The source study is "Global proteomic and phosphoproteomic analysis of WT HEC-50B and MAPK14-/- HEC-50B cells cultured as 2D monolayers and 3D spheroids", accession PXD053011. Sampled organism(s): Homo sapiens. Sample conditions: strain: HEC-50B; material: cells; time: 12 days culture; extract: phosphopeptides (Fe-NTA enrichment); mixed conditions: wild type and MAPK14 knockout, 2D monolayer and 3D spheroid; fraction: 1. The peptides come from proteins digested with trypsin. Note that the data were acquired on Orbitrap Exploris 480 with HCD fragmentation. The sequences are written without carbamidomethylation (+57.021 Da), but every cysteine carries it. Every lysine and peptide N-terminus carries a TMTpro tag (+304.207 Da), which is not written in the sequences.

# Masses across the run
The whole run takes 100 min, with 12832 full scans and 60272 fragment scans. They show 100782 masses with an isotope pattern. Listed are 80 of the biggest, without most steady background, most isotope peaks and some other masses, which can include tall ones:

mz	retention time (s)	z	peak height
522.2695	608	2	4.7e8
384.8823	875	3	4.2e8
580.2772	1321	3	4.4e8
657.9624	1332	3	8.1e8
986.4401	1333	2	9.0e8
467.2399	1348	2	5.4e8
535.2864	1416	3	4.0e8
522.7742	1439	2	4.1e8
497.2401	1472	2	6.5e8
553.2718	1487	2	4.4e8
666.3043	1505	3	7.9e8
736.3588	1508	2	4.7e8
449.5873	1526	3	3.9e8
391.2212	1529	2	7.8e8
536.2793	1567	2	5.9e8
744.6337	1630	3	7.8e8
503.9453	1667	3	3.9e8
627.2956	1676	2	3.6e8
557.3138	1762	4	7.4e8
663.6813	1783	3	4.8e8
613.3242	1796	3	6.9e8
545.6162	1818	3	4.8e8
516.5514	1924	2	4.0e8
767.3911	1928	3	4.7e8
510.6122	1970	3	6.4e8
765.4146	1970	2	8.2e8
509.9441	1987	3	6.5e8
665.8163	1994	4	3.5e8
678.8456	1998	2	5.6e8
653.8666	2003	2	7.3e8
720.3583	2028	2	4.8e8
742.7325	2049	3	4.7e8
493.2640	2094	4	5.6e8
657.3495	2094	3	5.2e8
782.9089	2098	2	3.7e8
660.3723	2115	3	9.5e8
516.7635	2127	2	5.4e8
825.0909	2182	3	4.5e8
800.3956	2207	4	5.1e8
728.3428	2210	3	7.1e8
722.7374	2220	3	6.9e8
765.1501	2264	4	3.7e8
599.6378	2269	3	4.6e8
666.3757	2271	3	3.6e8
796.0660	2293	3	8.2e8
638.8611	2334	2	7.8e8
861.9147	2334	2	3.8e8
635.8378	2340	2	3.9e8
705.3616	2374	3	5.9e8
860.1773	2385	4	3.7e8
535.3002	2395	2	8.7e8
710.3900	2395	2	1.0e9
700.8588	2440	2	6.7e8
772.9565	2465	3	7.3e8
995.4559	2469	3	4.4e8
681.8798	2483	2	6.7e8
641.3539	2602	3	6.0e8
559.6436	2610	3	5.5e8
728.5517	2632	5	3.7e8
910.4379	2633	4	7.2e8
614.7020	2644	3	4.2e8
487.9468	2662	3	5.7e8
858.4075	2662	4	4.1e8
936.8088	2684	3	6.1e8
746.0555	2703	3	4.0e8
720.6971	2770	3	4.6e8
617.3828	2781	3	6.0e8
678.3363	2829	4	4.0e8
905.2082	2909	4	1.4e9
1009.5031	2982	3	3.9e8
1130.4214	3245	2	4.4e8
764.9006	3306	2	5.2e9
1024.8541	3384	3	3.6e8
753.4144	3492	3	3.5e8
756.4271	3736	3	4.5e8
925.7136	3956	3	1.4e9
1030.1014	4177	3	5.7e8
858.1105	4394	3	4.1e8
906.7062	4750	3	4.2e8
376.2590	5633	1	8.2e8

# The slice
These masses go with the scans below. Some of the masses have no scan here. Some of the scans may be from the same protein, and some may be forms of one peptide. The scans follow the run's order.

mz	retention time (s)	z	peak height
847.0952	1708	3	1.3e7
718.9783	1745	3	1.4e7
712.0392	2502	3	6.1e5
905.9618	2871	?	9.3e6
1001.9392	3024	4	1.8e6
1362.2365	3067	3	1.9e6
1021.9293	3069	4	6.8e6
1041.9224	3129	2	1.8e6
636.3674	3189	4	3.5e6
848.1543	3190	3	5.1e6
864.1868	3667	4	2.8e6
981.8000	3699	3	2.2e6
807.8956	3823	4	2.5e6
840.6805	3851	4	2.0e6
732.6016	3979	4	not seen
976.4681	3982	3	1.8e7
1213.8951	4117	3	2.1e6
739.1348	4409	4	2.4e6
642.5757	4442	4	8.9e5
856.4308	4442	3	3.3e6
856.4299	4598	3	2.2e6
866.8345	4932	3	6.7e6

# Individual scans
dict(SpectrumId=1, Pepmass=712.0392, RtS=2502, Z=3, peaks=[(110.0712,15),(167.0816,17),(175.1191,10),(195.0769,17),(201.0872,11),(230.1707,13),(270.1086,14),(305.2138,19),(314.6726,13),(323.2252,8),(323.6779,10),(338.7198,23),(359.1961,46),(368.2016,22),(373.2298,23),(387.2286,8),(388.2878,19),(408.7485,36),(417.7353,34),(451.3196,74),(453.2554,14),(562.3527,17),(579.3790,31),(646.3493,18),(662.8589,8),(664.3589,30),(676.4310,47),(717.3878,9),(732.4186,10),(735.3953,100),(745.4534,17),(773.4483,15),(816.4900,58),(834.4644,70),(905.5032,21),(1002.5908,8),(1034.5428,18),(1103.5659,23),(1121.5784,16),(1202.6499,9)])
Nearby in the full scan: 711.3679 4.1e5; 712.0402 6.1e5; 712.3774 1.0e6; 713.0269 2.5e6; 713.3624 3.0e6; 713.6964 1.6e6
Hits:
#1 NGSTAVAESVAS[+79.9663]PQK 0.99
Fragment annotation:
* 201.0872 = internal AE
* 305.2138 = cleaved tag
* 338.7198 = y3++
* 373.2298 = y4-H3PO4++
* 408.7485 = y5-H3PO4++
* 451.3196 = y1
* 562.3527 = y2-NH3
* 579.3790 = y2
* 646.3493 = b4-H2O
* 664.3589 = b4
* 676.4310 = y3
* 717.3878 = b5-H2O
* 735.3953 = b5
* 745.4534 = y4-H3PO4
* 816.4900 = y5-H3PO4
* 834.4644 = b6
* 905.5032 = b7
* 1002.5908 = y7-H3PO4
* 1034.5428 = b8
* 1103.5659 = b9-H2O
* 1121.5784 = b9

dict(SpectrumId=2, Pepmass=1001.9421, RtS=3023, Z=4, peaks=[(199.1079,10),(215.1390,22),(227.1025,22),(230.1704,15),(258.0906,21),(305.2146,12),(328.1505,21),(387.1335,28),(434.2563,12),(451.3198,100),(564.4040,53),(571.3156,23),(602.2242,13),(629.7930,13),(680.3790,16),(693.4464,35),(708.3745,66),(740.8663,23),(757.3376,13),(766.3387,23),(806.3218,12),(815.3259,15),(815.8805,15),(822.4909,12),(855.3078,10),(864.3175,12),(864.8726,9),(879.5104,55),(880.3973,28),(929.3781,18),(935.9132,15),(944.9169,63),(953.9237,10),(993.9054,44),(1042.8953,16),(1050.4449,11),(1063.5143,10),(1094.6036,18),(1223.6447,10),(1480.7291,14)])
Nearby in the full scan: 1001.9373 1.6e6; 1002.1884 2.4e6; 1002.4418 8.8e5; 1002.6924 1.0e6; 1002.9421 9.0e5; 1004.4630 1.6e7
Hits:
#1 EHHPEEGS[+79.9663]S[+79.9663]GSEVEEIPETPCESQGEELK 0.45
#2 EHHPEEGS[+79.9663]SGS[+79.9663]EVEEIPETPCESQGEELK 0.30
#3 EHHPEEGSS[+79.9663]GS[+79.9663]EVEEIPETPCESQGEELK 0.25
Fragment annotation for the leading candidate:
* 199.1079 = internal TP
* 227.1025 = internal PE
* 258.0906 = internal PC
* 305.2146 = cleaved tag
* 328.1505 = internal PET
* 387.1335 = internal PCE
* 434.2563 = b1
* 451.3198 = y1
* 564.4040 = y2
* 571.3156 = b2
* 602.2242 = internal PCESQ
* 680.3790 = a3
* 693.4464 = y3
* 708.3745 = b3
* 740.8663 = y10++
* 815.3259 = b12-H3PO4++
* 822.4909 = y4
* 855.3078 = b12-H2O++
* 864.3175 = b12++
* 879.5104 = y5
* 929.3781 = b14-H3PO4++
* 993.9054 = b15-H3PO4++
* 1042.8953 = b15++
* 1050.4449 = b16-H3PO4++
* 1063.5143 = b6
* 1094.6036 = y7
* 1223.6447 = y8
* 1480.7291 = y10

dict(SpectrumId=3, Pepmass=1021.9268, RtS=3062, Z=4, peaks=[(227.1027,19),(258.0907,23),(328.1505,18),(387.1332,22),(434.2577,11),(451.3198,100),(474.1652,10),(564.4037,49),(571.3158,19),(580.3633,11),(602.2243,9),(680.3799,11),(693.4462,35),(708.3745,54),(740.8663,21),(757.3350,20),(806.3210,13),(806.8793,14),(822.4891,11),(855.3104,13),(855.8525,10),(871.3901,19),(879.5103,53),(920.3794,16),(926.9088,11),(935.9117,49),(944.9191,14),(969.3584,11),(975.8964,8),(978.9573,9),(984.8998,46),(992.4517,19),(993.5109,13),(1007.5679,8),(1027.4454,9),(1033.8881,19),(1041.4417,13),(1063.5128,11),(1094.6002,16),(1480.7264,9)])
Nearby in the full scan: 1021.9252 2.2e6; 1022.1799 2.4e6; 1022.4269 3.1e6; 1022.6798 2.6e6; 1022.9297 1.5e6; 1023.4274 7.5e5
Hits:
#1 EHHPEEGS[+79.9663]S[+79.9663]GS[+79.9663]EVEEIPETPCESQGEELK 0.90
Fragment annotation:
* 227.1027 = internal PE
* 258.0907 = internal PC
* 328.1505 = internal PET
* 387.1332 = internal PCE
* 434.2577 = b1
* 451.3198 = y1
* 474.1652 = internal PCES
* 564.4037 = y2
* 571.3158 = b2
* 602.2243 = internal PCESQ
* 680.3799 = a3
* 693.4462 = y3
* 708.3745 = b3
* 740.8663 = y10++
* 822.4891 = y4
* 855.3104 = b12-H3PO4++
* 879.5103 = y5
* 969.3584 = b14-H3PO4++
* 1007.5679 = y6
* 1033.8881 = b15-H3PO4++
* 1063.5128 = b6
* 1094.6002 = y7
* 1480.7264 = y10

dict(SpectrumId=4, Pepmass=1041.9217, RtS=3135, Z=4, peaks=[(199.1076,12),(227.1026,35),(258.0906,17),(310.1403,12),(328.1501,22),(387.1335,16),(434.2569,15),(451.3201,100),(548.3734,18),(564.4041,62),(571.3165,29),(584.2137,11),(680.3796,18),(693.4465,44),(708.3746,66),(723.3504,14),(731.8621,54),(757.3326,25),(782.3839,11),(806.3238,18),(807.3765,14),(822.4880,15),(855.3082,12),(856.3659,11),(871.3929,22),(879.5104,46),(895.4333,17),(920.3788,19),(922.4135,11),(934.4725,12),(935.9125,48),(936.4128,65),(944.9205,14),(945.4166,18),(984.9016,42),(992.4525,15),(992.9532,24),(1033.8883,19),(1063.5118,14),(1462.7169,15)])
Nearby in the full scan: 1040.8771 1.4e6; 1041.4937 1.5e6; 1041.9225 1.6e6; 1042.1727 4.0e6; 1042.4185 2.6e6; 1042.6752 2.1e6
Relative to scan 3, the neutral mass is about 79.98 Da heavier. Shared peaks include that scan's b2, b3, b6, y1, y2, y3, y4 and y5.
Hits:
#1 EHHPEEGS[+79.9663]S[+79.9663]GS[+79.9663]EVEEIPETPCES[+79.9663]QGEELK 0.90
Fragment annotation:
* 199.1076 = internal TP
* 227.1026 = internal PE
* 258.0906 = internal PC
* 310.1403 = internal PET-H2O
* 328.1501 = internal PET
* 387.1335 = internal PCE
* 434.2569 = b1
* 451.3201 = y1
* 564.4041 = y2
* 571.3165 = b2
* 680.3796 = a3
* 693.4465 = y3
* 708.3746 = b3
* 731.8621 = y10-H3PO4++
* 782.3839 = y11-H3PO4++
* 822.4880 = y4
* 855.3082 = b12-H3PO4++
* 879.5104 = y5
* 895.4333 = y13-H3PO4++
* 934.4725 = b5
* 935.9125 = y13-NH3++
* 936.4128 = y13-NH3++ 13C
* 992.4525 = y14-NH3++
* 992.9532 = y14-NH3++ 13C
* 1033.8883 = b15-H3PO4++
* 1063.5118 = b6
* 1462.7169 = y10-H3PO4

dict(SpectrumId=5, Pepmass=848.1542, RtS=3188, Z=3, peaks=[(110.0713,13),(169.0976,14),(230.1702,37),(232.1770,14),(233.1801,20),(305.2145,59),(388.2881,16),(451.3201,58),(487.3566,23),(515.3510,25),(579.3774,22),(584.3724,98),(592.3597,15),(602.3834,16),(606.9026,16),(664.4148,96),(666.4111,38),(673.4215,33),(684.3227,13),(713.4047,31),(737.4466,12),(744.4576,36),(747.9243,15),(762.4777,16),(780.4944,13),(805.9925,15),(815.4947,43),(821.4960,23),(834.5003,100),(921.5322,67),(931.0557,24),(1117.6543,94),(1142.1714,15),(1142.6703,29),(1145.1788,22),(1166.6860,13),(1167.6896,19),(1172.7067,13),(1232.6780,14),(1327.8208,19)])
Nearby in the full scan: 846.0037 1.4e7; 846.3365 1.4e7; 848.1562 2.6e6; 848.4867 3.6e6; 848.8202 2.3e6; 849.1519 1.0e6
Hits:
#1 PIS[+79.9663]PVKDPVSPASQK 0.99
Fragment annotation:
* 169.0976 = internal PA
* 305.2145 = cleaved tag
* 451.3201 = y1
* 487.3566 = a2
* 515.3510 = b2
* 579.3774 = y2
* 584.3724 = b3-H3PO4
* 606.9026 = b6-H3PO4++
* 664.4148 = b7-H3PO4++
* 666.4111 = y3
* 713.4047 = b7++
* 737.4466 = y4
* 744.4576 = internal PVKD
* 762.4777 = b9-H3PO4++
* 780.4944 = b5-H3PO4
* 805.9925 = b10-H3PO4++
* 815.4947 = precursor-H3PO4+++
* 834.5003 = y5
* 921.5322 = y6
* 931.0557 = y12++
* 1117.6543 = y8
* 1232.6780 = y9
* 1327.8208 = b7-H3PO4

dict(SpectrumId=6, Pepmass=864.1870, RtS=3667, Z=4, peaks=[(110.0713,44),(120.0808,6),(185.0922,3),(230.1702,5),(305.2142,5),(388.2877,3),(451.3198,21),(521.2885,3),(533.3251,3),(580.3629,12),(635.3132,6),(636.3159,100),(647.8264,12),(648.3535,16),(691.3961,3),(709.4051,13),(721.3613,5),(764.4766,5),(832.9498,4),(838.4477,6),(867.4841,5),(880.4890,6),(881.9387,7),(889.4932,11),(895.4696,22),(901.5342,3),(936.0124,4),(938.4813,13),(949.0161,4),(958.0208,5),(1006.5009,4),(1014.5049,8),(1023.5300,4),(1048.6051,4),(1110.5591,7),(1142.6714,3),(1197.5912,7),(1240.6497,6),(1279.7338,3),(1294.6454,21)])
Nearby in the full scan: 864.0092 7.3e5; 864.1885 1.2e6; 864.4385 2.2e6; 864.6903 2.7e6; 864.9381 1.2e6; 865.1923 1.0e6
Hits:
#1 SEDPPTT[+79.9663]PIRGNLLHFPSSQGEEEK 0.80
#2 SEDPPT[+79.9663]TPIRGNLLHFPSSQGEEEK 0.15
Fragment annotation for the leading candidate:
* 110.0713 = Imm-H
* 120.0808 = Imm-F
* 185.0922 = internal PS
* 305.2142 = cleaved tag
* 451.3198 = y1
* 521.2885 = b2
* 580.3629 = y2
* 636.3159 = b3
* 647.8264 = y9++
* 691.3961 = y3-H2O
* 709.4051 = y3
* 721.3613 = y10++
* 832.9498 = b13-H3PO4++
* 838.4477 = y4
* 881.9387 = b13++
* 889.4932 = b14-H3PO4++
* 895.4696 = y5
* 938.4813 = b14++
* 958.0208 = b15-H3PO4++
* 1006.5009 = y6-NH3
* 1014.5049 = b7-H3PO4
* 1023.5300 = y6
* 1110.5591 = y7
* 1197.5912 = y8
* 1294.6454 = y9

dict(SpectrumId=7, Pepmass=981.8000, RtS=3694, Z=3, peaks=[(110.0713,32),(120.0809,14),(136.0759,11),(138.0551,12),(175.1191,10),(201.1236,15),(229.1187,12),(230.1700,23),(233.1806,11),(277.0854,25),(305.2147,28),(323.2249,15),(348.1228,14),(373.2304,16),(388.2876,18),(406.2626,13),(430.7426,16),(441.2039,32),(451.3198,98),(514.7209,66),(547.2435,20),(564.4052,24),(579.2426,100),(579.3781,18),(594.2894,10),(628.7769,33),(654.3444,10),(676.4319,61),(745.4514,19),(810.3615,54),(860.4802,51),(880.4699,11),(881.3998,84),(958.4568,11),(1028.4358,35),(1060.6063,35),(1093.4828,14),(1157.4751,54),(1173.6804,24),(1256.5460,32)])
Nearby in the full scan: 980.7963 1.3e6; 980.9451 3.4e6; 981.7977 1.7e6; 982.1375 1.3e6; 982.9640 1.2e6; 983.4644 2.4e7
Hits:
#1 ECSEAM[+15.9949]EVETSVISIDS[+79.9663]PQK 0.99
Fragment annotation:
* 201.1236 = internal IS
* 229.1187 = internal EV
* 277.0854 = internal M[+15.9949]E
* 305.2147 = cleaved tag
* 348.1228 = internal EAM[+15.9949]
* 373.2304 = y4-H3PO4++
* 406.2626 = a1
* 430.7426 = y5-H3PO4++
* 451.3198 = y1
* 579.3781 = y2
* 594.2894 = b2
* 676.4319 = y3
* 745.4514 = y4-H3PO4
* 810.3615 = b4
* 860.4802 = y5-H3PO4
* 881.3998 = b5
* 958.4568 = y5
* 1028.4358 = b6
* 1093.4828 = b7-CH4SO
* 1157.4751 = b7
* 1173.6804 = y8-H3PO4
* 1256.5460 = b8

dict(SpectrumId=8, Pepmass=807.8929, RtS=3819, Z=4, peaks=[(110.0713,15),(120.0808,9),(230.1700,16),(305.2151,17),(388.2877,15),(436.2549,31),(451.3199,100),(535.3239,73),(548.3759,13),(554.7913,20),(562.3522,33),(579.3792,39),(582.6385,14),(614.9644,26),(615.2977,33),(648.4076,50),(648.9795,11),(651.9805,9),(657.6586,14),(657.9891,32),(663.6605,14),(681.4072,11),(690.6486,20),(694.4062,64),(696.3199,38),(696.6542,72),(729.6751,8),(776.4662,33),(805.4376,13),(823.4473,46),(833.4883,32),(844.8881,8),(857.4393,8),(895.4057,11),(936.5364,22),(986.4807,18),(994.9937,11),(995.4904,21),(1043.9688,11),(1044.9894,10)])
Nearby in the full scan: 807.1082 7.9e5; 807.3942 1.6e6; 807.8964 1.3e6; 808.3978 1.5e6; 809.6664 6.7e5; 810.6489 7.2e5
Hits:
#1 MVIQGPS[+79.9663]S[+79.9663]PQGEAMVTDVLEDQK selected as M+1 0.70
#2 MVIQGPSS[+79.9663]PQGEAMVT[+79.9663]DVLEDQK selected as M+1 0.15
Fragment annotation for the leading candidate:
* 305.2151 = cleaved tag
* 436.2549 = b1
* 451.3199 = y1
* 535.3239 = b2
* 562.3522 = y2-NH3
* 579.3792 = y2
* 648.4076 = b3
* 694.4062 = y3
* 776.4662 = b4
* 805.4376 = y4-H2O
* 823.4473 = y4
* 833.4883 = b5
* 936.5364 = y5

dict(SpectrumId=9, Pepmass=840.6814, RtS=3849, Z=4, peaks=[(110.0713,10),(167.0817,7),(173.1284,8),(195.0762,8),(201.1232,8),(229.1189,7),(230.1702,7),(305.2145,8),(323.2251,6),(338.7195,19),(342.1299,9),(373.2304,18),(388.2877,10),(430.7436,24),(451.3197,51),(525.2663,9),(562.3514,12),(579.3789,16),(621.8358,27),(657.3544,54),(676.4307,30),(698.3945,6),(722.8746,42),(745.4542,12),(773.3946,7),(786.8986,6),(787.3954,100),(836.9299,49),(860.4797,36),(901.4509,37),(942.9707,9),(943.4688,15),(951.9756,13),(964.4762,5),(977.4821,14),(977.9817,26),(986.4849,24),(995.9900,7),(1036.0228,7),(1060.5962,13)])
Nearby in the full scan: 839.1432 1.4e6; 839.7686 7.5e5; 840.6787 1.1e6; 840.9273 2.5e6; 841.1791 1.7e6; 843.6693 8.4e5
Against scan 7, this peptide measures about 416.32 Da heavier. Shared peaks include scan 7's y1, y2 and y3.
Hits:
#1 KECSEAMEVETSVISIDS[+79.9663]PQK 0.99
Fragment annotation:
* 173.1284 = internal IS-CO
* 201.1232 = internal IS
* 229.1189 = internal EV
* 305.2145 = cleaved tag
* 338.7195 = y3++
* 373.2304 = y4-H3PO4++
* 430.7436 = y5-H3PO4++
* 451.3197 = y1
* 562.3514 = y2-NH3
* 579.3789 = y2
* 621.8358 = b5++
* 657.3544 = b6++
* 676.4307 = y3
* 722.8746 = b7++
* 745.4542 = y4-H3PO4
* 787.3954 = b8++
* 836.9299 = b9++
* 860.4797 = y5-H3PO4
* 901.4509 = b10++
* 942.9707 = b11-H2O++
* 943.4688 = b11-NH3++
* 951.9756 = b11++
* 986.4849 = b12-H2O++
* 1036.0228 = b13-H2O++
* 1060.5962 = y7-H3PO4

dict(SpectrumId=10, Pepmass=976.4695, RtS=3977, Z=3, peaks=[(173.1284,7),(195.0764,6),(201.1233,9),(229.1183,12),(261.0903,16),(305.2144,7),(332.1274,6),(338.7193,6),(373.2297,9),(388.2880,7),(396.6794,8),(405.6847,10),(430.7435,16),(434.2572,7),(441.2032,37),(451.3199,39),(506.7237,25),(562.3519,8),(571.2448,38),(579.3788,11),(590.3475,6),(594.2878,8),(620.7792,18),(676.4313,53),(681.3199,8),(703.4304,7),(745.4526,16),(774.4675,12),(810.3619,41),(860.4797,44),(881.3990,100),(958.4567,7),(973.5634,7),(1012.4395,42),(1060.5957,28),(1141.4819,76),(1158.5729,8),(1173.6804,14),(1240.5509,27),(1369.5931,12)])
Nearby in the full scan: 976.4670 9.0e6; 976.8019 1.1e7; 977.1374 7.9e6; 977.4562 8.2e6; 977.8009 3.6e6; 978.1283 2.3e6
Against scan 7, the neutral mass is about 15.99 Da lighter. Shared peaks include that scan's b2, b4, b5, y1, y2, y3 and y5. Shifted by that mass: that scan's b6 to 1012.4395, b7 to 1141.4819, b8 to 1240.5509.
Hits:
#1 ECSEAMEVETSVISIDS[+79.9663]PQK 0.99
Fragment annotation:
* 173.1284 = internal IS-CO
* 201.1233 = internal IS
* 229.1183 = internal EV
* 261.0903 = internal ME
* 305.2144 = cleaved tag
* 332.1274 = internal EAM
* 338.7193 = y3++
* 373.2297 = y4-H3PO4++
* 430.7435 = y5-H3PO4++
* 434.2572 = b1
* 451.3199 = y1
* 562.3519 = y2-NH3
* 579.3788 = y2
* 594.2878 = b2
* 676.4313 = y3
* 681.3199 = b3
* 745.4526 = y4-H3PO4
* 810.3619 = b4
* 860.4797 = y5-H3PO4
* 881.3990 = b5
* 958.4567 = y5
* 973.5634 = y6-H3PO4
* 1012.4395 = b6
* 1060.5957 = y7-H3PO4
* 1141.4819 = b7
* 1158.5729 = y7
* 1173.6804 = y8-H3PO4
* 1240.5509 = b8
* 1369.5931 = b9

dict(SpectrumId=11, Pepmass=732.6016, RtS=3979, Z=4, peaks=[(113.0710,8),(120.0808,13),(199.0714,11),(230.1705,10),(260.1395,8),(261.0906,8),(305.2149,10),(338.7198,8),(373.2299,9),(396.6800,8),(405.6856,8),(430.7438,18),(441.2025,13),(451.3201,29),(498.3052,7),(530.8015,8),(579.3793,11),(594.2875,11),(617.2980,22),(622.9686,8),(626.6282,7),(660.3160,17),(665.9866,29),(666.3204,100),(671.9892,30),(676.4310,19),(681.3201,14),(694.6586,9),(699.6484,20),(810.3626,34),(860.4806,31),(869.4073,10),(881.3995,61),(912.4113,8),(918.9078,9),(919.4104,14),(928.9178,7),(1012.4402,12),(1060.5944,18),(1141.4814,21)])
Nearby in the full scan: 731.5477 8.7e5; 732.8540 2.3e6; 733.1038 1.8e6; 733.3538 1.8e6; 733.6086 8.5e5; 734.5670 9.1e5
The same neutral mass as scan 10, at another charge and at about the same time. The peaks in common include that scan's b4, b5, b6, b7, y1, y2, y3 and y3++.
Hits:
#1 ECSEAMEVETSVISIDS[+79.9663]PQK 0.99
Fragment annotation:
* 261.0906 = internal ME
* 305.2149 = cleaved tag
* 338.7198 = y3++
* 373.2299 = y4-H3PO4++
* 430.7438 = y5-H3PO4++
* 451.3201 = y1
* 530.8015 = y7-H3PO4++
* 579.3793 = y2
* 594.2875 = b2
* 676.4310 = y3
* 681.3201 = b3
* 810.3626 = b4
* 860.4806 = y5-H3PO4
* 881.3995 = b5
* 1012.4402 = b6
* 1060.5944 = y7-H3PO4
* 1141.4814 = b7

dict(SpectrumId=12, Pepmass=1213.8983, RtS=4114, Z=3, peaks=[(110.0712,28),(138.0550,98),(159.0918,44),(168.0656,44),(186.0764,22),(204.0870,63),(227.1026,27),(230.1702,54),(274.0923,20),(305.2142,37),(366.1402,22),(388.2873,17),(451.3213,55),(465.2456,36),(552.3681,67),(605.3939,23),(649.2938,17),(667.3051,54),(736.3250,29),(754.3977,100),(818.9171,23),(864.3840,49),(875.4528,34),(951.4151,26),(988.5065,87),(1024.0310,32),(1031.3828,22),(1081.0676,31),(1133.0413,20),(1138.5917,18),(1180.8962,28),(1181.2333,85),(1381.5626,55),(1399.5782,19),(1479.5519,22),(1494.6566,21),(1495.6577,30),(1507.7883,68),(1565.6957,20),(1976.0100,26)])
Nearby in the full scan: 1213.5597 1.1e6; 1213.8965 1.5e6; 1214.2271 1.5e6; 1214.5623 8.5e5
Hits:
#1 CSDS[+79.9663]QSWEDIAPEIEPCAENRLDTK selected as M+1 0.90
Fragment annotation:
* 159.0918 = Imm-W
* 227.1026 = internal PE
* 305.2142 = cleaved tag
* 451.3213 = y1
* 465.2456 = b1
* 552.3681 = y2
* 649.2938 = b3-H2O
* 667.3051 = b3
* 736.3250 = b4-H3PO4
* 754.3977 = y10++
* 818.9171 = y11++
* 864.3840 = b5-H3PO4
* 875.4528 = y12++
* 951.4151 = b6-H3PO4
* 988.5065 = y14++
* 1024.0310 = y15++
* 1031.3828 = b6-H2O
* 1180.8962 = precursor-H3PO4+++
* 1181.2333 = precursor-H3PO4+++ 13C
* 1381.5626 = b9-H3PO4
* 1479.5519 = b9
* 1494.6566 = b10-H3PO4
* 1495.6577 = b10-H3PO4 13C
* 1507.7883 = y10
* 1565.6957 = b11-H3PO4
* 1976.0100 = y14

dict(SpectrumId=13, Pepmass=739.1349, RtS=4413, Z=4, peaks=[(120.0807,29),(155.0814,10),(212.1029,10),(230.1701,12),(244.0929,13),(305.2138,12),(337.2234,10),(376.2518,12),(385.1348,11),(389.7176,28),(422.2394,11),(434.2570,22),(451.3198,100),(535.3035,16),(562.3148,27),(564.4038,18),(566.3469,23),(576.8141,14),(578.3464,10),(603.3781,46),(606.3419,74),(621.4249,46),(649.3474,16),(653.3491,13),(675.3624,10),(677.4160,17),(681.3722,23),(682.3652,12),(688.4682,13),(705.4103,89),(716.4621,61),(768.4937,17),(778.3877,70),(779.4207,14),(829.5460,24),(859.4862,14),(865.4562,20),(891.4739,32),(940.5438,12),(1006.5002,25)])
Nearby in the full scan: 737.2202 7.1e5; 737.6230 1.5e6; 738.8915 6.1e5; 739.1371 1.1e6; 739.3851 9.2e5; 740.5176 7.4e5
Hits:
#1 ETAVPGPLGIEDIS[+79.9663]PNLSPDDK selected as M+1 0.85
Fragment annotation:
* 155.0814 = internal PG
* 212.1029 = internal PN
* 305.2138 = cleaved tag
* 389.7176 = y4++
* 422.2394 = internal PGPLG
* 434.2570 = b1
* 451.3198 = y1
* 535.3035 = b2
* 566.3469 = y2
* 578.3464 = a3
* 606.3419 = b3
* 677.4160 = a4
* 681.3722 = y3
* 705.4103 = b4
* 859.4862 = b6
* 865.4562 = y5

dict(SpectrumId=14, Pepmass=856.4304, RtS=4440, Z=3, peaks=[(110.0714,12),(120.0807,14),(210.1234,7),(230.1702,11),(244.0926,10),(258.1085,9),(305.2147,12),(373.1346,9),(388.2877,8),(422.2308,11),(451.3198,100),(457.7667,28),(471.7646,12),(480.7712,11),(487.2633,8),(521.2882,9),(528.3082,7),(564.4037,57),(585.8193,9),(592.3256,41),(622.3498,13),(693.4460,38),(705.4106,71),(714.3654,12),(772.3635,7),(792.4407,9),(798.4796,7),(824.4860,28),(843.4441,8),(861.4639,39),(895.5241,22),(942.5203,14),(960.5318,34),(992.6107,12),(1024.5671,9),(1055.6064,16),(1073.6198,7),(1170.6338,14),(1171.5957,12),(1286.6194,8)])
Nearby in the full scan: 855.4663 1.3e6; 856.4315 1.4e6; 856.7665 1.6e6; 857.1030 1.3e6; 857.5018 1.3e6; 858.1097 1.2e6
Hits:
#1 SEALSS[+79.9663]VLDQEEAMEIK 0.95
Fragment annotation:
* 244.0926 = internal DQ
* 258.1085 = internal QE
* 305.2147 = cleaved tag
* 373.1346 = internal DQE
* 451.3198 = y1
* 521.2882 = b2
* 564.4037 = y2
* 592.3256 = b3
* 693.4460 = y3
* 705.4106 = b4
* 792.4407 = b5
* 824.4860 = y4
* 861.4639 = b6-H3PO4
* 895.5241 = y5
* 960.5318 = b7-H3PO4
* 1024.5671 = y6
* 1073.6198 = b8-H3PO4
* 1171.5957 = b8
* 1286.6194 = b9

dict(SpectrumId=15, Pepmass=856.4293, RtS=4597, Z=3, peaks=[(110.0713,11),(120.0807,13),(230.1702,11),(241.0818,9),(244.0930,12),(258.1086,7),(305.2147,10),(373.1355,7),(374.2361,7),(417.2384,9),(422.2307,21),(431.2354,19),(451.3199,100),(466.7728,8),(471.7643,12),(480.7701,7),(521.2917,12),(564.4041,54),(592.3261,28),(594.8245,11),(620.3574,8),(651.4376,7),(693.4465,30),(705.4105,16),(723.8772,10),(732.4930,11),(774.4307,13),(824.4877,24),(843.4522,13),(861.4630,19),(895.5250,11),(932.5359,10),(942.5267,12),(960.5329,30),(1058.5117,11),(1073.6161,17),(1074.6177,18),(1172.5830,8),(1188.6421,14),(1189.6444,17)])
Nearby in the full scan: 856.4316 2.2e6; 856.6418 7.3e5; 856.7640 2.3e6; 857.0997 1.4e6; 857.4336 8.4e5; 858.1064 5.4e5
Same precursor as scan 14, but 3 min later. A modification may sit on another residue here, which would move the fragments between the two sites. Shared peaks include that scan's b2, b3, b4, y1, y2, y3, y4 and y5.
Hits:
#1 SEALS[+79.9663]SVLDQEEAMEIK 0.75
#2 SEALSS[+79.9663]VLDQEEAMEIK 0.25
Fragment annotation for the leading candidate:
* 244.0930 = internal DQ
* 258.1086 = internal QE
* 305.2147 = cleaved tag
* 373.1355 = internal DQE
* 451.3199 = y1
* 521.2917 = b2
* 564.4041 = y2
* 592.3261 = b3
* 693.4465 = y3
* 705.4105 = b4
* 774.4307 = b5-H3PO4
* 824.4877 = y4
* 861.4630 = b6-H3PO4
* 895.5250 = y5
* 960.5329 = b7-H3PO4
* 1058.5117 = b7
* 1073.6161 = b8-H3PO4
* 1074.6177 = b8-H3PO4 13C
* 1188.6421 = b9-H3PO4
* 1189.6444 = b9-H3PO4 13C

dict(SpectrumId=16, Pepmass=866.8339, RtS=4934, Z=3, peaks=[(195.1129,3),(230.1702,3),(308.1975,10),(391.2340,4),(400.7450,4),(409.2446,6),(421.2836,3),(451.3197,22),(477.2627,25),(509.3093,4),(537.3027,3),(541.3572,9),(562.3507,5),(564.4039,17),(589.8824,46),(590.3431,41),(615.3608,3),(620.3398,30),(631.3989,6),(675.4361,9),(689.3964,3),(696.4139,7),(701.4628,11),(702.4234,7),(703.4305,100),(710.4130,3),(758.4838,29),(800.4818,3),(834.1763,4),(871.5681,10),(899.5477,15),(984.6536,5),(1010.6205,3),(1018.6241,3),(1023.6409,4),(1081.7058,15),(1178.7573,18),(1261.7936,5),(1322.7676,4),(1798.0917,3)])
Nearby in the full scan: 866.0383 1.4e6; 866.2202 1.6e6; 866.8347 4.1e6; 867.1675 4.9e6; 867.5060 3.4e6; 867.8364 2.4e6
Hits:
#1 GDIIPPLTGAT[+79.9663]PPLIGHLK 0.98
Fragment annotation:
* 195.1129 = internal PP
* 308.1975 = internal IPP
* 409.2446 = internal PPLT
* 421.2836 = internal IIPP
* 451.3197 = y1
* 477.2627 = b2
* 537.3027 = internal PPLTGA
* 541.3572 = y7++
* 562.3507 = a3
* 564.4039 = y2
* 589.8824 = y8++
* 590.3431 = b3
* 615.3608 = internal PPLIGH
* 631.3989 = y9-H3PO4++
* 675.4361 = a4
* 701.4628 = y3
* 703.4305 = b4
* 758.4838 = y4
* 800.4818 = b5
* 834.1763 = precursor-H3PO4+++
* 871.5681 = y5
* 899.5477 = y15-H3PO4++
* 984.6536 = y6
* 1010.6205 = b7
* 1081.7058 = y7
* 1178.7573 = y8
* 1261.7936 = y9-H3PO4
* 1322.7676 = b11-H3PO4
* 1798.0917 = y15-H3PO4

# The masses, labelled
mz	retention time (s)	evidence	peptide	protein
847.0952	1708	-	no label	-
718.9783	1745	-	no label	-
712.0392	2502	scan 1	NGSTAVAESVAS[+79.9663]PQK	TP53BP1
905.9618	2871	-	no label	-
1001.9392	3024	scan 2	EHHPEEGS[+79.9663]S[+79.9663]GSEVEEIPETPCESQGEELK (site uncertain)	TP53BP1
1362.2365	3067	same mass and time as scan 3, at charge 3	EHHPEEGS[+79.9663]S[+79.9663]GS[+79.9663]EVEEIPETPCESQGEELK	TP53BP1
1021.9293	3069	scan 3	EHHPEEGS[+79.9663]S[+79.9663]GS[+79.9663]EVEEIPETPCESQGEELK	TP53BP1
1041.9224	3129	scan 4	EHHPEEGS[+79.9663]S[+79.9663]GS[+79.9663]EVEEIPETPCES[+79.9663]QGEELK	TP53BP1
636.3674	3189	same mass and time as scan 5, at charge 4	PIS[+79.9663]PVKDPVSPASQK	TP53BP1
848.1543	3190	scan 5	PIS[+79.9663]PVKDPVSPASQK	TP53BP1
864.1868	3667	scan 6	SEDPPTT[+79.9663]PIRGNLLHFPSSQGEEEK (site uncertain)	TP53BP1
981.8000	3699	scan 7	ECSEAM[+15.9949]EVETSVISIDS[+79.9663]PQK	TP53BP1
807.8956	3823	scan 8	MVIQGPS[+79.9663]S[+79.9663]PQGEAMVTDVLEDQK selected as M+1 (site uncertain)	TP53BP1
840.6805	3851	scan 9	KECSEAMEVETSVISIDS[+79.9663]PQK	TP53BP1
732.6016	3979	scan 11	ECSEAMEVETSVISIDS[+79.9663]PQK	TP53BP1
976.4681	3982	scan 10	ECSEAMEVETSVISIDS[+79.9663]PQK	TP53BP1
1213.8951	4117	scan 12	CSDS[+79.9663]QSWEDIAPEIEPCAENRLDTK selected as M+1	TP53BP1
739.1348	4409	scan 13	ETAVPGPLGIEDIS[+79.9663]PNLSPDDK selected as M+1	TP53BP1
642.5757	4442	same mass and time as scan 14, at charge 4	SEALSS[+79.9663]VLDQEEAMEIK	TP53BP1
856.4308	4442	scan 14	SEALSS[+79.9663]VLDQEEAMEIK	TP53BP1
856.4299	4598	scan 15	SEALS[+79.9663]SVLDQEEAMEIK (site uncertain)	TP53BP1
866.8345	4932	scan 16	GDIIPPLTGAT[+79.9663]PPLIGHLK	TP53BP1

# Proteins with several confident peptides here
- Scans 1, 2, 3, 4, 5, 6, 7, 8, 9, 10, 11, 12, 13, 14, 15 and 16: 11 peptides of TP53-binding protein 1 (TP53BP1, Q12888). These scans cover residues 635-680, 710-730, 781-805, 912-930, 1017-1031, 1050-1074, 1092-1129 and 1413-1434 of its 1972 residues.